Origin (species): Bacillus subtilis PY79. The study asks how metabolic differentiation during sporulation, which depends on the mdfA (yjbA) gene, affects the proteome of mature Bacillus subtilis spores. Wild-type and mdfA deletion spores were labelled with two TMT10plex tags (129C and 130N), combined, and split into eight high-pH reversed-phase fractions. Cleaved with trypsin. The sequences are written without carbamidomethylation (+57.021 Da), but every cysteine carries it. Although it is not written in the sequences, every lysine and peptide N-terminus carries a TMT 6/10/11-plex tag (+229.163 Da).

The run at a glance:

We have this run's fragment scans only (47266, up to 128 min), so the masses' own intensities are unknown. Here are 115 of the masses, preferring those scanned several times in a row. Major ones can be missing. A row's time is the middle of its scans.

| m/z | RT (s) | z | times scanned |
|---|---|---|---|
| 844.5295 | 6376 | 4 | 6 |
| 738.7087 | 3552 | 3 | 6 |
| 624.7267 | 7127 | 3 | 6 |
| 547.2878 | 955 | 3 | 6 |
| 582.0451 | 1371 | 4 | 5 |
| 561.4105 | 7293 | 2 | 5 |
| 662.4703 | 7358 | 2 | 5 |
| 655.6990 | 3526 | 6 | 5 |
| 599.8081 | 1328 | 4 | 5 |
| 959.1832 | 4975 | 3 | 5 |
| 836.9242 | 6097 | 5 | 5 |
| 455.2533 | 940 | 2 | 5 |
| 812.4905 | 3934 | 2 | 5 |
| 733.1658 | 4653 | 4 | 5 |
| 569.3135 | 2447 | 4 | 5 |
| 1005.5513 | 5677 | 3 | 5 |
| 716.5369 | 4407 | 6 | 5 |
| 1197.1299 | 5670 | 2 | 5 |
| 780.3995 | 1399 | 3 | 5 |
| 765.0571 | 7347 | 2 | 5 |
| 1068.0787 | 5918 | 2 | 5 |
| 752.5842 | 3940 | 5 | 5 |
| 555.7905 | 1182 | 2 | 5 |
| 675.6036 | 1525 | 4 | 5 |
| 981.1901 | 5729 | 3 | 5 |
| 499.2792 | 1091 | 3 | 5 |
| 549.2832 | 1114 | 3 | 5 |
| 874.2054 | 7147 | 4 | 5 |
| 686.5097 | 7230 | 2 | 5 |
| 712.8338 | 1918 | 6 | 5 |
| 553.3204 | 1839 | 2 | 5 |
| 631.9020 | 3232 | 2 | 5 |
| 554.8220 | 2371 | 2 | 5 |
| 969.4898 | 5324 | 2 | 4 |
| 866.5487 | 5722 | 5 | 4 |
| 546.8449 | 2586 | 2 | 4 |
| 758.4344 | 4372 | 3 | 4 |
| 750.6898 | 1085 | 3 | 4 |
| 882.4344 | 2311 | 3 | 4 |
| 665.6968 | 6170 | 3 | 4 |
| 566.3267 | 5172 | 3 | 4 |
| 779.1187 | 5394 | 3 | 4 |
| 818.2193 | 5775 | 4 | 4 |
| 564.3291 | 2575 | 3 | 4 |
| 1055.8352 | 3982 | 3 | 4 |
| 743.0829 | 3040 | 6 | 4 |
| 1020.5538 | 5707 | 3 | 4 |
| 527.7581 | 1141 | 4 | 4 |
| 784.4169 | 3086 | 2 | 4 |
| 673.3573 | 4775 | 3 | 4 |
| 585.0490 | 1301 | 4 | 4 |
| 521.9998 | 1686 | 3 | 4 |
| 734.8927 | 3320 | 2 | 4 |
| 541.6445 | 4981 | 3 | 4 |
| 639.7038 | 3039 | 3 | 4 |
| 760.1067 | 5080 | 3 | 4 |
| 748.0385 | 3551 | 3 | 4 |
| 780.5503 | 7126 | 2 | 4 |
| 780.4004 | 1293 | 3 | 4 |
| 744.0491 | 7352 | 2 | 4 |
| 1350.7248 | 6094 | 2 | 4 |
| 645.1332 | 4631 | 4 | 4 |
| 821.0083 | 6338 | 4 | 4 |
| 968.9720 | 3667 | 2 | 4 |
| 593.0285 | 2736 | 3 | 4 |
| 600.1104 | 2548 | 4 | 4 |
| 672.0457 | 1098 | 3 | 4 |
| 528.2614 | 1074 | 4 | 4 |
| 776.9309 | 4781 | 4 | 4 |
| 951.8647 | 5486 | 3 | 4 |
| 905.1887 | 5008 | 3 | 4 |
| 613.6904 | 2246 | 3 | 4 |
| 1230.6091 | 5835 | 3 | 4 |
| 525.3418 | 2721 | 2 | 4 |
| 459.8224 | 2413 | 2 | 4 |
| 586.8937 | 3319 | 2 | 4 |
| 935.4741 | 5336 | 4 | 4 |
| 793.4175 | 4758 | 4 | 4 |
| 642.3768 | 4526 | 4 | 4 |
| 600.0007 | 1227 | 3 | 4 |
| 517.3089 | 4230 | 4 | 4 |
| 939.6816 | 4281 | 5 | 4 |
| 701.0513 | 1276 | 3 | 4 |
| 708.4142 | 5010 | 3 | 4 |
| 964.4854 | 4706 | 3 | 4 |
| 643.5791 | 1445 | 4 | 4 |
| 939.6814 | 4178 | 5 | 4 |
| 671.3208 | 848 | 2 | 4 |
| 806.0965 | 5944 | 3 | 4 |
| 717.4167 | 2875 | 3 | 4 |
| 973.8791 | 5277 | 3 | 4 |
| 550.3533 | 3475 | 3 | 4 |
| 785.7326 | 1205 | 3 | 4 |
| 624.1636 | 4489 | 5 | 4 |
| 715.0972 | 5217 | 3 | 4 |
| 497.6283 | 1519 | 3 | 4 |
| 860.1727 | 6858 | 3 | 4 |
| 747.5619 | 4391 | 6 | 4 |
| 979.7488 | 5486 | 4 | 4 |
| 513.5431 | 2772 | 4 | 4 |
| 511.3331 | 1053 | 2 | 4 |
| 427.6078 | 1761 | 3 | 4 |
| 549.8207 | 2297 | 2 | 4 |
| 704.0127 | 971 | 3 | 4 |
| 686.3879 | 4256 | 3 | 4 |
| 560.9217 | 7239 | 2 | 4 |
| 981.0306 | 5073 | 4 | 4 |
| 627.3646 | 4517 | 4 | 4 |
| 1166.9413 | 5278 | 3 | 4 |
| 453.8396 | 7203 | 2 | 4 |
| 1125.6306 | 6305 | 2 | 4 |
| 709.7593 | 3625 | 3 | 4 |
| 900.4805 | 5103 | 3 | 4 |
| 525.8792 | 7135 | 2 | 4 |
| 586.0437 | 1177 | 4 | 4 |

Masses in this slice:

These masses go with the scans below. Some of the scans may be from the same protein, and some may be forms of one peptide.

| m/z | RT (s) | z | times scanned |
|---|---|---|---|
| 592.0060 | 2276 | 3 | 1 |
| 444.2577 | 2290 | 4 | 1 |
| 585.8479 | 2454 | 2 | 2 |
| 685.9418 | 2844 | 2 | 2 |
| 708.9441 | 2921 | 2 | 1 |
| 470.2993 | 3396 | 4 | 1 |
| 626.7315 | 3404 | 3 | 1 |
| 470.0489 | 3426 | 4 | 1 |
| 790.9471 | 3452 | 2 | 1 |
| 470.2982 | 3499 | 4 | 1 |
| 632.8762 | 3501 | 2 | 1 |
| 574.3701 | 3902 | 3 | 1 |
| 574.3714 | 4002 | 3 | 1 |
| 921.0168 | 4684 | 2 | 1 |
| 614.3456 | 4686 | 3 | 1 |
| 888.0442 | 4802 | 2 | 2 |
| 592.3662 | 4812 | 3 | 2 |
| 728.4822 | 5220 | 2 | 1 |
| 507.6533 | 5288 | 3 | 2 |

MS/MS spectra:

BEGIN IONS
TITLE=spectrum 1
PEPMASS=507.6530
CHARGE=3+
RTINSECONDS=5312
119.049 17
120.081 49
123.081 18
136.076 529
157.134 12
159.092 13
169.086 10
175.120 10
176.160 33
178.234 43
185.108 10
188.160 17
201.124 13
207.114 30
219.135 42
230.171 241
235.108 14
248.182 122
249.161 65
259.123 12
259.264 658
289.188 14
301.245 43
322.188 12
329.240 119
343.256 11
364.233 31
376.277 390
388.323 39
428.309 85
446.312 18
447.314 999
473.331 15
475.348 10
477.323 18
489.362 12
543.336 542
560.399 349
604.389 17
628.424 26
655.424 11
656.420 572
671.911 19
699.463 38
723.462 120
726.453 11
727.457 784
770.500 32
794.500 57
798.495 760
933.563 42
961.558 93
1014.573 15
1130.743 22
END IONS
Putative peptide: VVDLAAYIAK (confidence 0.99)
From: Glyceraldehyde-3-phosphate dehydrogenase 1 (gapA, P09124)
Marked peaks:
447.314 y2
727.457 b5
798.495 b6
656.420 b4
543.336 b3
136.076 immonium Y
376.277 y1
560.399 y3
230.171 tag ion
723.462 y4
329.240 b1
961.558 b7
428.309 b2
794.500 y5
301.245 a1
933.563 a7
699.463 a5
770.500 a6
207.114 AY-CO internal
628.424 a4
235.108 AY internal

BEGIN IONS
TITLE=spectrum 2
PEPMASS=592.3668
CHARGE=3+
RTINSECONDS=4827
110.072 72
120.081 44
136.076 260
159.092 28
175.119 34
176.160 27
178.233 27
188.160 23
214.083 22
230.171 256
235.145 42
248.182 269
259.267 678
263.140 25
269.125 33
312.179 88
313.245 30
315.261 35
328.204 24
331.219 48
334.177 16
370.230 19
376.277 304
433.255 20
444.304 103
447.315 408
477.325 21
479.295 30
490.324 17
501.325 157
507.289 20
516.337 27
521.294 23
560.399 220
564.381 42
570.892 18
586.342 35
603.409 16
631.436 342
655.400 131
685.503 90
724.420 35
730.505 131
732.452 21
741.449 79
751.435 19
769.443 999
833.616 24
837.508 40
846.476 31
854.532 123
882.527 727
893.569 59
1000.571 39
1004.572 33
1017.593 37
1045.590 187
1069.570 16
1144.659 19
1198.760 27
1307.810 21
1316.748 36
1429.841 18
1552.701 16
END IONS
Putative peptide: ITGPGNIYVALAK (confidence 0.98)
From: Histidinol dehydrogenase (hisD, O34651)
Marked peaks:
769.443 b6
882.527 b7
447.315 y2
631.436 y4
376.277 y1
136.076 immonium Y
230.171 tag ion
560.399 y3
1045.590 b8
501.325 b3
730.505 y5
655.400 b5
854.532 a7
444.304 b2
741.449 a6
893.569 y6
235.145 YV-CO internal
1017.593 a8
315.261 a1
269.125 PGN internal
263.140 YV internal
1144.659 b9
751.435 b6-H2O
334.177 YVA internal

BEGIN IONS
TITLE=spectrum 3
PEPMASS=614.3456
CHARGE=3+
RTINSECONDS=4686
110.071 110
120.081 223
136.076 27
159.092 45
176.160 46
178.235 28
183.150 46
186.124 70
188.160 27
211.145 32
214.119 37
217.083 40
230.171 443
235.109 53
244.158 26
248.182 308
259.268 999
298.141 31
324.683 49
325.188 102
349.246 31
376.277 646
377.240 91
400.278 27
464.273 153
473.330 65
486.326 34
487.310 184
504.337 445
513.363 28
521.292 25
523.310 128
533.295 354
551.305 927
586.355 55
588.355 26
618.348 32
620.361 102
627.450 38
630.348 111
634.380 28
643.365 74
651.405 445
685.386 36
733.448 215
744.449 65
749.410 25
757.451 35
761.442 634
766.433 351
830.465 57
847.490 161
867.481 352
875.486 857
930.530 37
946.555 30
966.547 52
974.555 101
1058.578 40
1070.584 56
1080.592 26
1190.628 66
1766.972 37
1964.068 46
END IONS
Putative peptide: FSSPLNVTDFQK (confidence 0.99)
From: Histidinol dehydrogenase (hisD, O34651)
Marked peaks:
551.305 b3
875.486 b6
376.277 y1
761.442 b5
651.405 y3
504.337 y2
230.171 tag ion
533.295 b3-H2O
867.481 y5
766.433 y4
120.081 immonium F
733.448 a5
487.310 y2-NH3
847.490 a6
464.273 b2
523.310 a3
630.348 b4-H2O
325.188 PLN internal
974.555 b7
377.240 b1
186.124 NV-CO internal
1190.628 b9
966.547 y6
183.150 PL-CO internal
217.083 TD internal
1058.578 b8-NH3
214.119 NV internal
486.326 y2-H2O
211.145 PL internal
349.246 a1
946.555 a7
634.380 y3-NH3
1080.592 y7
244.158 y2-NH3^2
749.410 y4-NH3

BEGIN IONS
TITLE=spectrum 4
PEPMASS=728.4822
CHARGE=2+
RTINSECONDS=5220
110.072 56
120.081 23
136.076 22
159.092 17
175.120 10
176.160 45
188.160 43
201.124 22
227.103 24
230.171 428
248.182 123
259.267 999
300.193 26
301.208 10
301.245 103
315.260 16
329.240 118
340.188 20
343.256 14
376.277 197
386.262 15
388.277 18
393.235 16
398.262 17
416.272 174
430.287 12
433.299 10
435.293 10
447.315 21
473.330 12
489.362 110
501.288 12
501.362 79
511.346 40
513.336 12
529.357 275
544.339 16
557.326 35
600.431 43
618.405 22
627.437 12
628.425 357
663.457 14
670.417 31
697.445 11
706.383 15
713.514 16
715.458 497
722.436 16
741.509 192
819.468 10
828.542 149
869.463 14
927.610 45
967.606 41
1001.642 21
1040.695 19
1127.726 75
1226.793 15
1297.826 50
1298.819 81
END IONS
Putative peptide: VSLVLPELK (confidence 0.99)
From: Glyceraldehyde-3-phosphate dehydrogenase 1 (gapA, P09124)
Marked peaks:
715.458 y4
230.171 tag ion
628.425 b4
529.357 b3
376.277 y1
741.509 b5
416.272 b2
828.542 y5
329.240 b1
489.362 y2
301.245 a1
501.362 a3
1127.726 y8
927.610 y6
600.431 a4
967.606 b7
511.346 b3-H2O
300.193 SLV internal
227.103 PE internal
201.124 SL internal
618.405 y3
340.188 LPE internal
1040.695 y7
388.277 a2
398.262 b2-H2O
713.514 a5
697.445 y4-H2O

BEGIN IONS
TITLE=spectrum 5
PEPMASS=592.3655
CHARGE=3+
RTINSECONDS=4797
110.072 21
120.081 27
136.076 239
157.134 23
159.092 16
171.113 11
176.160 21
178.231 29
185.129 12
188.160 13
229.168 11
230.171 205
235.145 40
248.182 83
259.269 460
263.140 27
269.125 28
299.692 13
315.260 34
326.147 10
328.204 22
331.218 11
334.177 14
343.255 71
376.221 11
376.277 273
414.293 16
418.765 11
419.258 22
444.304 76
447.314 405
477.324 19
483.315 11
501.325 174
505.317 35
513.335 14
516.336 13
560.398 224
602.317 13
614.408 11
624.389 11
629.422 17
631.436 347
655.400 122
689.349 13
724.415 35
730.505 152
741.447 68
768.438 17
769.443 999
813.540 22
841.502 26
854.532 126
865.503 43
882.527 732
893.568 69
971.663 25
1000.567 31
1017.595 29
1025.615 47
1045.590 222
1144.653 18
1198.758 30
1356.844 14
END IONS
The same precursor as scan 2 and at about the same time. Shared peaks include scan 2's b8, b9, y1, y2, y3, y4, y5 and y6.
Putative peptide: ITGPGNIYVALAK (confidence 0.99)
From: Histidinol dehydrogenase (hisD, O34651)
Marked peaks:
769.443 b6
882.527 b7
447.314 y2
631.436 y4
376.277 y1
136.076 immonium Y
560.398 y3
1045.590 b8
230.171 tag ion
501.325 b3
730.505 y5
854.532 a7
655.400 b5
444.304 b2
343.255 b1
893.568 y6
741.447 a6
865.503 b7-NH3
235.145 YV-CO internal
315.260 a1
1017.595 a8
269.125 PGN internal
263.140 YV internal
157.134 AL-CO internal
1144.653 b9
334.177 YVA internal
185.129 AL internal
376.221 IYV internal
483.315 b3-H2O
171.113 VA internal
614.408 y4-NH3
326.147 GPGN internal

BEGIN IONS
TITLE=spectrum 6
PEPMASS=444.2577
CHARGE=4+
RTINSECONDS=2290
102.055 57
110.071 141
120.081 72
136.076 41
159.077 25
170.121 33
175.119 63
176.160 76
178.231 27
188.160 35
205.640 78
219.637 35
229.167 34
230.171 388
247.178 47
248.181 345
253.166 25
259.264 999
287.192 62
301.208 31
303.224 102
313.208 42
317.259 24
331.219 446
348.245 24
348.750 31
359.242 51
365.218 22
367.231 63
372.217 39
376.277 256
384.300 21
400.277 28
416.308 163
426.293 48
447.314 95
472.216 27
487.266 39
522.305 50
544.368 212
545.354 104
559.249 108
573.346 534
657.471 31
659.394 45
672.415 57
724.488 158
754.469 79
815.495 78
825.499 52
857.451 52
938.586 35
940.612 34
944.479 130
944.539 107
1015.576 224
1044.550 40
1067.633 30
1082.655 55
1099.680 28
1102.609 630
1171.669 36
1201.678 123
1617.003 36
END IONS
Putative peptide: TIEVSAERDPAK (confidence 0.99)
From: Glyceraldehyde-3-phosphate dehydrogenase 1 (gapA, P09124)
Marked peaks:
1102.609 y8
573.346 b3
331.219 b1
230.171 tag ion
376.277 y1
1015.576 y7
544.368 y3
416.308 a2
1201.678 y9
944.539 y6
545.354 a3
303.224 a1
447.314 y2
815.495 y5
102.055 immonium E
672.415 b4
426.293 b2-H2O
659.394 y4
472.216 AERD internal
159.077 SA internal

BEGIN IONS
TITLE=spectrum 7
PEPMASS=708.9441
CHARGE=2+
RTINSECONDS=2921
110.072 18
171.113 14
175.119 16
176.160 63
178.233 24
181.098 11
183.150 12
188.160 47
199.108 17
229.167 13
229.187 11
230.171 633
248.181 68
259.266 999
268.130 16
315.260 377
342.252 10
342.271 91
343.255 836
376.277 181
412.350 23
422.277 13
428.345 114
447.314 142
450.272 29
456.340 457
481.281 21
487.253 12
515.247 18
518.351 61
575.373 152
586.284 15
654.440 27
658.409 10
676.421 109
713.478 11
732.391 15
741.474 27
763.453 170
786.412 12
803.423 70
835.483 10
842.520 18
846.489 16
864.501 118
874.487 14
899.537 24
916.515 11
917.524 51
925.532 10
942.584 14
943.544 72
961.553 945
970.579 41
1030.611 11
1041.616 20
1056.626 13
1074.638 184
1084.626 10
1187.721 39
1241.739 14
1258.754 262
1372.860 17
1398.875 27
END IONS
Putative peptide: IIPTSTGAAK (confidence 0.99)
From: Glyceraldehyde-3-phosphate dehydrogenase 1 (gapA, P09124)
Marked peaks:
961.553 y8
343.255 b1
230.171 tag ion
456.340 b2
315.260 a1
1074.638 y9
376.277 y1
763.453 y6
575.373 y4
447.314 y2
864.501 y7
428.345 a2
676.421 y5
943.544 y8-H2O
518.351 y3
970.579 b8
741.474 b5
654.440 b4
899.537 b7
481.281 y8^2
1041.616 b9
842.520 b6
515.247 PTSTGA internal
199.108 PT internal
846.489 y7-H2O
942.584 a8
171.113 PT-CO internal
1056.626 y9-H2O
713.478 a5
181.098 PT-H2O internal
658.409 y5-H2O

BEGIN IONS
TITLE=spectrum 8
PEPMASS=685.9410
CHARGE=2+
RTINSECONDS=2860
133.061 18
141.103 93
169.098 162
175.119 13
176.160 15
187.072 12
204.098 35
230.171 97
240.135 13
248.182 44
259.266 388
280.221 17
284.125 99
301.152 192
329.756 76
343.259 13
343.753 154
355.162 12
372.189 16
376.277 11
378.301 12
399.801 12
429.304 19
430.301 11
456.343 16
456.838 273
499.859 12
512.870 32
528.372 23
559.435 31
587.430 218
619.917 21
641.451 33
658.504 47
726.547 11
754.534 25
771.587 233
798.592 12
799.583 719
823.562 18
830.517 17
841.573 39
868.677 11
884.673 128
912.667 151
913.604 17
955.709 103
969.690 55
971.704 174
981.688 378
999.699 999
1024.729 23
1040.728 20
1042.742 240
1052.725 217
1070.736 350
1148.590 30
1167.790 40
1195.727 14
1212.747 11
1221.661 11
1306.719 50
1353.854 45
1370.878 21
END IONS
Putative peptide: KVIISAPAN (confidence 0.99)
From: Glyceraldehyde-3-phosphate dehydrogenase 1 (gapA, P09124)
Marked peaks:
999.699 b5
799.583 b3
981.688 b5-H2O
1070.736 b6
456.838 b4^2
1042.742 a6
771.587 a3
587.430 b1
1052.725 b6-H2O
301.152 y3
971.704 a5
169.098 AP internal
912.667 b4
884.673 a4
284.125 y3-NH3
230.171 tag ion
141.103 AP-CO internal
658.504 a2
1167.790 b7
204.098 y2
559.435 a1
619.917 b8^2
1370.878 precursor
133.061 y1
372.189 y4
240.135 APA internal
187.072 y2-NH3
355.162 y4-NH3

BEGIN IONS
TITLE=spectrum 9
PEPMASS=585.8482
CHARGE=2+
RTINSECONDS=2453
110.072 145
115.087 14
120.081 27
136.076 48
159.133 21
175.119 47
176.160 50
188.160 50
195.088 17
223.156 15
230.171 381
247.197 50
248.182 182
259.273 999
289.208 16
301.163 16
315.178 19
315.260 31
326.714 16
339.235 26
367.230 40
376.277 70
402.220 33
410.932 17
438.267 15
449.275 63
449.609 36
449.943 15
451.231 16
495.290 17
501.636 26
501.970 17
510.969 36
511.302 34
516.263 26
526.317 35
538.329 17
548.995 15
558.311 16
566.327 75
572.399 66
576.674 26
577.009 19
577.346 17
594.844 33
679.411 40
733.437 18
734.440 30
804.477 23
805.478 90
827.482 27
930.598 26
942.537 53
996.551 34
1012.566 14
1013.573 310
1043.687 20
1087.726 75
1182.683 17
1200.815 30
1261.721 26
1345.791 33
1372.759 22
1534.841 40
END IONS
Putative peptide: HAGAIFLGR (confidence 0.90)
From: Histidinol dehydrogenase (hisD, O34651)
Marked peaks:
230.171 tag ion
110.072 immonium H
566.327 b4
175.119 y1
679.411 b5
367.230 b1
120.081 immonium F
339.235 a1
804.477 y8
733.437 y7
538.329 a4
495.290 b3
438.267 b2

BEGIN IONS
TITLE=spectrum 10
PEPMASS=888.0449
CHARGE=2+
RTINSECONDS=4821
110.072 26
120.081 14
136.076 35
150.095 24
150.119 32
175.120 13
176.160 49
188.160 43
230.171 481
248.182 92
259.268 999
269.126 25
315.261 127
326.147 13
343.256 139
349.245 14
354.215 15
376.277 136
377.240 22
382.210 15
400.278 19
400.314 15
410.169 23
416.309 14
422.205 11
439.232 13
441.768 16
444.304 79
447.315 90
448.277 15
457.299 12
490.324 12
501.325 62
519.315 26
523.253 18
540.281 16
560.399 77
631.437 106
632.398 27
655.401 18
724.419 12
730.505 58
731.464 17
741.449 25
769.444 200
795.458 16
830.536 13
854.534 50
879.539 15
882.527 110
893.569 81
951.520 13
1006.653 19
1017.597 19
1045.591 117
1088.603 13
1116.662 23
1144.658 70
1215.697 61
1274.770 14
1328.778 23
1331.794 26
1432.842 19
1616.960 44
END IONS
Same neutral mass as scan 5, in a different charge state and at about the same time. Recurring here: scan 5's b8, b9, y1, y2, y3, y4, y5 and y6.
Putative peptide: ITGPGNIYVALAK (confidence 0.99)
From: Histidinol dehydrogenase (hisD, O34651)
Marked peaks:
230.171 tag ion
769.444 b6
343.256 b1
376.277 y1
315.261 a1
1045.591 b8
882.527 b7
631.437 y4
447.315 y2
893.569 y6
444.304 b2
560.399 y3
1144.658 b9
501.325 b3
1215.697 b10
730.505 y5
854.534 a7
136.076 immonium Y
1331.794 y11
269.126 PGN internal
741.449 a6
1116.662 a9
1328.778 b11
1017.597 a8
1432.842 y12
1006.653 y7
655.401 b5
879.539 precursor-NH3^2
382.210 PGNI internal
1274.770 y10
416.309 a2
326.147 GPGN internal

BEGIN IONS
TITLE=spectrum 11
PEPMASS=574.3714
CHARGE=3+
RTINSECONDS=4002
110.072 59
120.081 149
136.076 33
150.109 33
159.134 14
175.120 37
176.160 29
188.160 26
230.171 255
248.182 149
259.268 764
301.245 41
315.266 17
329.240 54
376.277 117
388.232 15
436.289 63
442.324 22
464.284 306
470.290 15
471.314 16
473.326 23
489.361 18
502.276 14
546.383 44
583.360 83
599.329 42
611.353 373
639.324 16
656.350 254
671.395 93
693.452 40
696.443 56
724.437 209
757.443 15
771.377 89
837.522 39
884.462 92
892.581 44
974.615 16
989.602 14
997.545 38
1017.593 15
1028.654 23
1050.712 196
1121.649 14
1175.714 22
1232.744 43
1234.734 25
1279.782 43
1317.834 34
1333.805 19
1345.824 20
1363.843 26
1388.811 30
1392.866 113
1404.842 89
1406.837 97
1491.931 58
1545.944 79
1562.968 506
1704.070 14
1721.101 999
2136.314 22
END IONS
Putative peptide: VLNDKFGIK (confidence 0.99)
From: Glyceraldehyde-3-phosphate dehydrogenase 1 (gapA, P09124)
Marked peaks:
1721.101 precursor
230.171 tag ion
1050.712 y5
120.081 immonium F
376.277 y1
1392.866 y8
671.395 b4
329.240 b1
546.383 y3
1279.782 y7
1232.744 b7
301.245 a1
693.452 y4
1317.834 a8
1028.654 b5
442.324 b2
1175.714 b6
1345.824 b8
489.361 y2

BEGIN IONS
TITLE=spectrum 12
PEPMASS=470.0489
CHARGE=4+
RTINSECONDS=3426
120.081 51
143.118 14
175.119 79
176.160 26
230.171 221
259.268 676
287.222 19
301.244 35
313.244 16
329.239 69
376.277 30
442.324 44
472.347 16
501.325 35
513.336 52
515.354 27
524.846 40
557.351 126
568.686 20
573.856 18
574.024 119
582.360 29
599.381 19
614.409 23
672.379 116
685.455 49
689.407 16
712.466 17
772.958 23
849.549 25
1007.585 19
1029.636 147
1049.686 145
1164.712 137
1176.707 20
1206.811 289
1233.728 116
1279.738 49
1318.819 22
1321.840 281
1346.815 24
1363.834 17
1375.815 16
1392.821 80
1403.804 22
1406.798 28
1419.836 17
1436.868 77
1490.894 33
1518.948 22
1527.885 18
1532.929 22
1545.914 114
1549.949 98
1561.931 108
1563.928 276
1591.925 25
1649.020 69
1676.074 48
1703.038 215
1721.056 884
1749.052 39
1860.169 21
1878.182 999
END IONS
Against scan 11, the neutral mass is about 156.07 Da heavier. Shared peaks include that scan's b1 and b2. Moved by the same mass: that scan's y5 to 1206.811 (y6 here).
Putative peptide: VLNDKFGIKR (confidence 0.70)
From: Glyceraldehyde-3-phosphate dehydrogenase 1 (gapA, P09124), if the peptide is right
Marked peaks:
1206.811 y6
1321.840 y7
230.171 tag ion
175.119 y1
329.239 b1
120.081 immonium F
685.455 y4-NH3
442.324 b2
301.244 a1
515.354 y2-NH3
849.549 y5

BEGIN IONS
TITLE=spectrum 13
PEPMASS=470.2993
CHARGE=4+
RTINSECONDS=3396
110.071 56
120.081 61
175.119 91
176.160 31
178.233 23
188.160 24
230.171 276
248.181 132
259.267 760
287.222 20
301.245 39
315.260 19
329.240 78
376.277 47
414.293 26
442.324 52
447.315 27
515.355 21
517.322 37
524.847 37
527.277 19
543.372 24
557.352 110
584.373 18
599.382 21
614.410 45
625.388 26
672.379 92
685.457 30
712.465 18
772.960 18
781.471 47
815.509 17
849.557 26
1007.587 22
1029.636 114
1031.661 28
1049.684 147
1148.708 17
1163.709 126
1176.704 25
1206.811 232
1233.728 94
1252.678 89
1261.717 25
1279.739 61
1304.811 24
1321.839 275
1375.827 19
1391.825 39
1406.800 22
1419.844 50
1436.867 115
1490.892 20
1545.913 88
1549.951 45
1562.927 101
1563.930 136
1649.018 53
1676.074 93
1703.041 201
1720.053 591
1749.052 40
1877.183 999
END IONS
Relative to scan 11, this peptide measures about 157.08 Da heavier. Recurring here: that scan's b1 and b2. Moved by the same mass: that scan's y7 to 1436.867 (y8 here), y8 to 1549.951 (y9 here).
Putative peptide: VLN[Deamidated]DKFGIKR (confidence 0.99)
From: Glyceraldehyde-3-phosphate dehydrogenase 1 (gapA, P09124)
Marked peaks:
230.171 tag ion
1321.839 y7
1206.811 y6
1436.867 y8
1029.636 b5
557.352 b3
1233.728 b7
672.379 b4
175.119 y1
329.240 b1
120.081 immonium F
442.324 b2
1419.844 y8-NH3
1549.951 y9
301.245 a1
517.322 y9^3
685.457 y4-NH3
849.557 y5
1176.704 b6
1304.811 y7-NH3
515.355 y2-NH3
1148.708 a6

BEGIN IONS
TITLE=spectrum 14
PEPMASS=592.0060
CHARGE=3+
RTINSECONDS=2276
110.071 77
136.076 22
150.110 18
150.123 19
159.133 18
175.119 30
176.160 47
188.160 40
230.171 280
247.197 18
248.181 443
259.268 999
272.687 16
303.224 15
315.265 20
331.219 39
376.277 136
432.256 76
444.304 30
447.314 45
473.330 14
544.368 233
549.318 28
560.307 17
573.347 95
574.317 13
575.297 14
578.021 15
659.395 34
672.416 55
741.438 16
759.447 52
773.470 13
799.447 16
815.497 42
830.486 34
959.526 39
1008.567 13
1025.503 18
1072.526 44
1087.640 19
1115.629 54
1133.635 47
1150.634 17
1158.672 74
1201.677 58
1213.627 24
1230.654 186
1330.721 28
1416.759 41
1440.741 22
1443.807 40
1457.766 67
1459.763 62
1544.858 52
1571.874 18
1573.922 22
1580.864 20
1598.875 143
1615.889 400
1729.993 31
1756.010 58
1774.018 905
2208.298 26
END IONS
Same neutral mass as scan 6, at another charge and at about the same time. Shared peaks include scan 6's b3, b4, y1, y2, y3, y4, y5 and y9.
Putative peptide: TIEVSAERDPAK (confidence 0.99)
From: Glyceraldehyde-3-phosphate dehydrogenase 1 (gapA, P09124)
Marked peaks:
1774.018 precursor
230.171 tag ion
544.368 y3
1230.654 b9
376.277 y1
573.347 b3
1201.677 y9
672.416 b4
1115.629 b8
759.447 b5
447.314 y2
815.497 y5
1443.807 y11
331.219 b1
959.526 b7
659.395 y4
830.486 b6
444.304 b2
549.318 b8-H2O^2
1330.721 y10
1213.627 b9-NH3
1087.640 a8
272.687 y3^2
741.438 b5-H2O
303.224 a1

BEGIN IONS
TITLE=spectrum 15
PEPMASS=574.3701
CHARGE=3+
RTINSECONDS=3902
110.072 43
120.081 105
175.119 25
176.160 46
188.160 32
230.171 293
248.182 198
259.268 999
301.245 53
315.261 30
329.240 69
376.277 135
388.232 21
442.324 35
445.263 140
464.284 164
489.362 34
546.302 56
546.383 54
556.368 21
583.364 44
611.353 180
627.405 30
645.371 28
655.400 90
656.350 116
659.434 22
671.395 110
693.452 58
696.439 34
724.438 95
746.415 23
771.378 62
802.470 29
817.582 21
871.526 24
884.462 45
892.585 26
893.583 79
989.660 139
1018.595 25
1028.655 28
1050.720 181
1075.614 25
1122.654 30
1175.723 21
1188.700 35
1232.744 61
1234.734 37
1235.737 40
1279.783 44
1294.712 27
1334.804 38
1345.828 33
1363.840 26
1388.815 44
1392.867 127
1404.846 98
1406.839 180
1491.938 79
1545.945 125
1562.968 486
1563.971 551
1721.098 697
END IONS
The same precursor as scan 11, but 2 min earlier. Shared peaks include scan 11's b8, y1, y2, y3, y4, y5, y7 and y8.
Putative peptide: VLNDKFGIK (confidence 0.99)
From: Glyceraldehyde-3-phosphate dehydrogenase 1 (gapA, P09124)
Marked peaks:
1721.098 precursor
230.171 tag ion
1050.720 y5
376.277 y1
1392.867 y8
671.395 b4
120.081 immonium F
329.240 b1
1232.744 b7
693.452 y4
546.383 y3
301.245 a1
1279.783 y7
442.324 b2
489.362 y2
1345.828 b8
1028.655 b5
556.368 b3
1175.723 b6

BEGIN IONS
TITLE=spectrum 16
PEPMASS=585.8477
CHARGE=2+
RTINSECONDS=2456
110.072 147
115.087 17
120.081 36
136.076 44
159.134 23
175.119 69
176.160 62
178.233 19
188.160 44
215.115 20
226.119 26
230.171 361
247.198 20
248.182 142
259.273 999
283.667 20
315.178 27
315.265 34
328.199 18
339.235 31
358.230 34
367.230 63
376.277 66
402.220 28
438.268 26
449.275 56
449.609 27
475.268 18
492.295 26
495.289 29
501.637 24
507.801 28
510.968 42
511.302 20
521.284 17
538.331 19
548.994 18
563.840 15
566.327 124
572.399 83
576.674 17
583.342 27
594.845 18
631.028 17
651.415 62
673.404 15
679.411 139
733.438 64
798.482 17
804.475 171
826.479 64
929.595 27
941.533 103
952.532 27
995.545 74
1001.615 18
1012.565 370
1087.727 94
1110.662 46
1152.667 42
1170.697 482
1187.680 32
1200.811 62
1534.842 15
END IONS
Same precursor as scan 9 and at about the same time. Recurring here: that scan's b1, b2, b3, b4, b5, y1, y7 and y8.
Putative peptide: HAGAIFLGR (confidence 0.90)
From: Histidinol dehydrogenase (hisD, O34651)
Marked peaks:
1170.697 precursor
230.171 tag ion
804.475 y8
110.072 immonium H
679.411 b5
566.327 b4
175.119 y1
733.438 y7
826.479 b6
367.230 b1
651.415 a5
120.081 immonium F
339.235 a1
495.289 b3
492.295 y4
438.268 b2
215.115 y2-NH3
283.667 b4^2
538.331 a4
475.268 y4-NH3
328.199 y3-NH3
798.482 a6

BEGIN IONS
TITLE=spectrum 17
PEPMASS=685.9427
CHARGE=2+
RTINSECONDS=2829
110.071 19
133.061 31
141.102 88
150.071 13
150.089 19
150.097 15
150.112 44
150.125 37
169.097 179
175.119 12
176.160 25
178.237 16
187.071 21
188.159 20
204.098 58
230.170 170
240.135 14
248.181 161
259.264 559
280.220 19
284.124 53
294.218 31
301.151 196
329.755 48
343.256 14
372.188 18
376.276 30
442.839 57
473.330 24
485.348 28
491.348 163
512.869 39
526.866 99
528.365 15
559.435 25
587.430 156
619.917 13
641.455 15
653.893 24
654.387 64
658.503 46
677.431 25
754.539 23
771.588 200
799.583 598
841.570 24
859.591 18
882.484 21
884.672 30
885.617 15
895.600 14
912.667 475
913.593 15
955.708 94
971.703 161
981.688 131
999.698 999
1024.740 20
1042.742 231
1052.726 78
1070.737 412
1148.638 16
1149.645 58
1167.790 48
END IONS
The same precursor as scan 8. The peaks in common include that scan's b5, b6, b7, b8^2, y1, y2, y3 and y4.
Putative peptide: KVIISAPAN (confidence 0.99)
From: Glyceraldehyde-3-phosphate dehydrogenase 1 (gapA, P09124)
Marked peaks:
999.698 b5
799.583 b3
912.667 b4
1070.737 b6
1042.742 a6
771.588 a3
301.151 y3
169.097 AP internal
230.170 tag ion
491.348 b5-H2O^2
971.703 a5
587.430 b1
981.688 b5-H2O
526.866 b6-H2O^2
141.102 AP-CO internal
1052.726 b6-H2O
204.098 y2
284.124 y3-NH3
1167.790 b7
658.503 a2
133.061 y1
884.672 a4
677.431 precursor-NH3^2
559.435 a1
187.071 y2-NH3
372.188 y4
240.135 APA internal
619.917 b8^2

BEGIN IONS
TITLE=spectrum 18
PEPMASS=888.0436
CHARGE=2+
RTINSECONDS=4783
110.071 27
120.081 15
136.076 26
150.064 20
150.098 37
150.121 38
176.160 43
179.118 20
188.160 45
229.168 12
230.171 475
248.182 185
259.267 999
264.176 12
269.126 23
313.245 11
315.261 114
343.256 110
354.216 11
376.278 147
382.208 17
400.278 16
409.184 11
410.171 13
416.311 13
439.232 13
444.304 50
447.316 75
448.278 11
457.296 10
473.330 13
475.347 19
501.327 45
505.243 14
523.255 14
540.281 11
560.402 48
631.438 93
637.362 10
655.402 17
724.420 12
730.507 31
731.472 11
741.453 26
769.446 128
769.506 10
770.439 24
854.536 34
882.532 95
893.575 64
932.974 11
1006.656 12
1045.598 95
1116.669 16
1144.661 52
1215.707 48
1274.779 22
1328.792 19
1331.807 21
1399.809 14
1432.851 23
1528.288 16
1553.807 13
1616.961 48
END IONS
The same neutral mass as scan 5, at another charge and at about the same time. The peaks in common include that scan's b8, b9, y1, y2, y3, y4, y5 and y6.
Putative peptide: ITGPGNIYVALAK (confidence 0.99)
From: Histidinol dehydrogenase (hisD, O34651)
Marked peaks:
230.171 tag ion
376.278 y1
769.446 b6
315.261 a1
343.256 b1
1045.598 b8
882.532 b7
631.438 y4
447.316 y2
893.575 y6
1144.661 b9
444.304 b2
560.402 y3
1215.707 b10
501.327 b3
854.536 a7
730.507 y5
136.076 immonium Y
741.453 a6
1432.851 y12
269.126 PGN internal
1274.779 y10
1331.807 y11
1328.792 b11
655.402 b5
1116.669 a9
1399.809 b12
473.330 a3
416.311 a2
1006.656 y7

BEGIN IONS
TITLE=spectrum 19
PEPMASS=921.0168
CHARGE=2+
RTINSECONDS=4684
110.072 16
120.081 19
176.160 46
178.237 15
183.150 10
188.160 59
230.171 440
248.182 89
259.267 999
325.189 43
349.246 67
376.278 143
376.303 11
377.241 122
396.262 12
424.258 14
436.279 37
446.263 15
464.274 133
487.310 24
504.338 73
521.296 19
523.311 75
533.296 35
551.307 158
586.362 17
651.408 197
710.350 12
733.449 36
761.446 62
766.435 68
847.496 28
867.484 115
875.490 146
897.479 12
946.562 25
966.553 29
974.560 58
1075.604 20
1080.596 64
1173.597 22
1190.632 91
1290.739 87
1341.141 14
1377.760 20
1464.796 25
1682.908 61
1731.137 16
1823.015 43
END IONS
The same neutral mass as scan 3, in a different charge state and at about the same time. The peaks in common include scan 3's b9, y1, y2, y3, y4, y5, y6 and y7.
Putative peptide: FSSPLNVTDFQK (confidence 0.99)
From: Histidinol dehydrogenase (hisD, O34651)
Marked peaks:
230.171 tag ion
651.408 y3
551.307 b3
875.490 b6
376.278 y1
464.274 b2
377.241 b1
867.484 y5
1190.632 b9
1290.739 y9
523.311 a3
504.338 y2
766.435 y4
349.246 a1
1080.596 y7
761.446 b5
974.560 b7
325.189 PLN internal
436.279 a2
733.449 a5
533.296 b3-H2O
966.553 y6
847.496 a6
946.562 a7
1464.796 y11
487.310 y2-NH3
1173.597 b9-NH3
1377.760 y10
1075.604 b8
120.081 immonium F
446.263 b2-H2O
424.258 PLNV internal

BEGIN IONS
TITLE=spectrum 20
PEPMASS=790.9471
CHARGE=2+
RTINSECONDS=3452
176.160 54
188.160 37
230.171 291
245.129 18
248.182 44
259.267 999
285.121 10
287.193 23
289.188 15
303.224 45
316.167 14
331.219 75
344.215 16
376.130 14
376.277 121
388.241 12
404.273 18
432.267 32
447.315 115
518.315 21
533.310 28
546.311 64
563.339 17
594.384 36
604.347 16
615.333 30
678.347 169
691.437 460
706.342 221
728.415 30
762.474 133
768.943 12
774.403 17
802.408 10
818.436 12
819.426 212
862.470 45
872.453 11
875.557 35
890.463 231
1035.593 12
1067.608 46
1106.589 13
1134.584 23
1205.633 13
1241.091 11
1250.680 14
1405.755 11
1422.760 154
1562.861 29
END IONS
Putative peptide: TTNCLAPFAK (confidence 0.99)
From: Glyceraldehyde-3-phosphate dehydrogenase 1 (gapA, P09124)
Marked peaks:
691.437 y4
230.171 tag ion
890.463 b6
706.342 b4
819.426 b5
678.347 a4
762.474 y5
376.277 y1
447.315 y2
331.219 b1
546.311 b3
303.224 a1
862.470 a6
594.384 y3
875.557 y6
432.267 b2
1134.584 b8
518.315 a3
404.273 a2
245.129 PF internal
316.167 APF internal
376.130 TNC internal
1250.680 y9
1106.589 a8
1205.633 b9
1035.593 y7
872.453 b6-H2O
802.408 b5-NH3

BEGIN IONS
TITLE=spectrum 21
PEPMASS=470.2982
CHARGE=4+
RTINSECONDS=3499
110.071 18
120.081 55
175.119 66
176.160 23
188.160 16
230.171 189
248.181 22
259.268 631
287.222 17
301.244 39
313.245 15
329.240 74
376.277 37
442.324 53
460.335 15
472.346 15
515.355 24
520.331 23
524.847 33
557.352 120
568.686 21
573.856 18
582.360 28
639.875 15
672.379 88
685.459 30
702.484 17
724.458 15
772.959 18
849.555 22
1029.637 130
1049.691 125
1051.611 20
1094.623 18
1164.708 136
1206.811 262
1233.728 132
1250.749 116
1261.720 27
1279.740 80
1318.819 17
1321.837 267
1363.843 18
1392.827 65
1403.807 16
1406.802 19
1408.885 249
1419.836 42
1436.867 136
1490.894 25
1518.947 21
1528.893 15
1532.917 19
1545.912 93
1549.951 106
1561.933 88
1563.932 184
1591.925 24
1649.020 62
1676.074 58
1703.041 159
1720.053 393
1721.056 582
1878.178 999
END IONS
The same precursor as scan 13, but 2 min later. The peaks in common include that scan's b5, b7, y1, y5, y6, y7, y8 and y9.
Putative peptide: VLN[Deamidated]DKFGIKR (confidence 0.99)
From: Glyceraldehyde-3-phosphate dehydrogenase 1 (gapA, P09124)
Marked peaks:
1878.178 precursor
1321.837 y7
1206.811 y6
230.171 tag ion
1436.867 y8
1233.728 b7
1029.637 b5
557.352 b3
1549.951 y9
672.379 b4
329.240 b1
175.119 y1
120.081 immonium F
442.324 b2
1419.836 y8-NH3
301.244 a1
685.459 y4-NH3
515.355 y2-NH3
849.555 y5
1532.917 y9-NH3
702.484 y4

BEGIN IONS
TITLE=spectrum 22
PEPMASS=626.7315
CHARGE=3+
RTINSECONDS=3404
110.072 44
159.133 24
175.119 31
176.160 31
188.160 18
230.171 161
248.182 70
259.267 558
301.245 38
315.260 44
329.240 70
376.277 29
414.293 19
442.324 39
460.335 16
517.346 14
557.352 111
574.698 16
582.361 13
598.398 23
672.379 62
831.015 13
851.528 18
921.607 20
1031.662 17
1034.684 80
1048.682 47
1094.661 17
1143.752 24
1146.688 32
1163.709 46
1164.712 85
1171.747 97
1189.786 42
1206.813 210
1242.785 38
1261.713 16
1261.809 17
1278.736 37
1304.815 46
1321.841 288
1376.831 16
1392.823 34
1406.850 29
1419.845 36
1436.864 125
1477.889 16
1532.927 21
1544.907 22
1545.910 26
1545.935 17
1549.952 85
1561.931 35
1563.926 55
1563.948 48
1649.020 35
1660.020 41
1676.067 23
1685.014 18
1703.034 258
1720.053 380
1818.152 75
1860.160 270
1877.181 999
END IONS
The same neutral mass as scan 13, in a different charge state and at about the same time. The peaks in common include scan 13's b2, b3, b4, y1, y6, y7, y8 and y9.
Putative peptide: VLN[Deamidated]DKFGIKR (confidence 0.98)
From: Glyceraldehyde-3-phosphate dehydrogenase 1 (gapA, P09124)
Marked peaks:
1321.841 y7
1206.813 y6
230.171 tag ion
1436.864 y8
557.352 b3
1549.952 y9
329.240 b1
672.379 b4
1304.815 y7-NH3
1189.786 y6-NH3
442.324 b2
301.245 a1
1419.845 y8-NH3
175.119 y1
1532.927 y9-NH3

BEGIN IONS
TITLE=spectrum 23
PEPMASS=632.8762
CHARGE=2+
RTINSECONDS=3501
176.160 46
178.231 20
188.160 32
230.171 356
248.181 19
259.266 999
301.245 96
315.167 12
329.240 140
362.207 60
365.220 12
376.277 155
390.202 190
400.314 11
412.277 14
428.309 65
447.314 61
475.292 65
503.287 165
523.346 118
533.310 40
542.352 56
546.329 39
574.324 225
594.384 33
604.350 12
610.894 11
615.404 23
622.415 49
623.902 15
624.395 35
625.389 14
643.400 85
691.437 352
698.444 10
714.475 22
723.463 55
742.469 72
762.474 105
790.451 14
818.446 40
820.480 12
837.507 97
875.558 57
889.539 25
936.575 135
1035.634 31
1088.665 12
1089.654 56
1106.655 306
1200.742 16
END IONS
Against scan 20, the neutral mass is about 316.14 Da lighter. The peaks in common include scan 20's y1, y2, y3, y4, y5 and y6. Shifted by that mass: that scan's b4 to 390.202 (b1 here), b5 to 503.287 (b2 here), b6 to 574.324 (b3 here), b8 to 818.446 (b5 here).
Putative peptide: CLAPFAK (confidence 0.99)
From: Glyceraldehyde-3-phosphate dehydrogenase 1 (gapA, P09124)
Marked peaks:
230.171 tag ion
691.437 y4
574.324 b3
390.202 b1
503.287 b2
376.277 y1
762.474 y5
475.292 a2
447.314 y2
362.207 a1
875.558 y6
818.446 b5
546.329 a3
594.384 y3
790.451 a5

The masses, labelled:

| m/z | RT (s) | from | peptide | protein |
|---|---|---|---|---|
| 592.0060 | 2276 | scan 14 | TIEVSAERDPAK | gapA |
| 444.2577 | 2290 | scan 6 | TIEVSAERDPAK | gapA |
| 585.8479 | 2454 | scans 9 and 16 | HAGAIFLGR | hisD |
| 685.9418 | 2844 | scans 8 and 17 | KVIISAPAN | gapA |
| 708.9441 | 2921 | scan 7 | IIPTSTGAAK | gapA |
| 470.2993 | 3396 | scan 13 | VLN[Deamidated]DKFGIKR | gapA |
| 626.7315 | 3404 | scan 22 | VLN[Deamidated]DKFGIKR | gapA |
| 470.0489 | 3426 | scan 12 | VLNDKFGIKR (uncertain) | gapA, if the peptide is right |
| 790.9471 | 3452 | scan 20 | TTNCLAPFAK | gapA |
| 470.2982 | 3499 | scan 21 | VLN[Deamidated]DKFGIKR | gapA |
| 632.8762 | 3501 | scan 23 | CLAPFAK | gapA |
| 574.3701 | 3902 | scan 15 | VLNDKFGIK | gapA |
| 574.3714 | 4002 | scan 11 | VLNDKFGIK | gapA |
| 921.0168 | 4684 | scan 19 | FSSPLNVTDFQK | hisD |
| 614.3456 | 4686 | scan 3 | FSSPLNVTDFQK | hisD |
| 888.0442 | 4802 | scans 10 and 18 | ITGPGNIYVALAK | hisD |
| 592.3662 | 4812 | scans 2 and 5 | ITGPGNIYVALAK | hisD |
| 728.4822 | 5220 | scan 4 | VSLVLPELK | gapA |
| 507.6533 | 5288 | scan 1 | VVDLAAYIAK | gapA |

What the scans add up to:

- Scans 1, 4, 6, 7, 8, 11, 13, 14, 15, 17, 20, 21, 22 and 23: 9 peptides of Glyceraldehyde-3-phosphate dehydrogenase 1 (gapA, P09124). These scans cover residues 71-82, 116-124, 153-172, 205-214, 216-224 and 323-332 of its 335 residues. Scan 12 may belong here too.
- Scans 2, 3, 5, 9, 10, 16, 18 and 19: 3 peptides of Histidinol dehydrogenase (hisD, O34651). These scans cover residues 203-215, 339-347 and 372-383 of its 427 residues.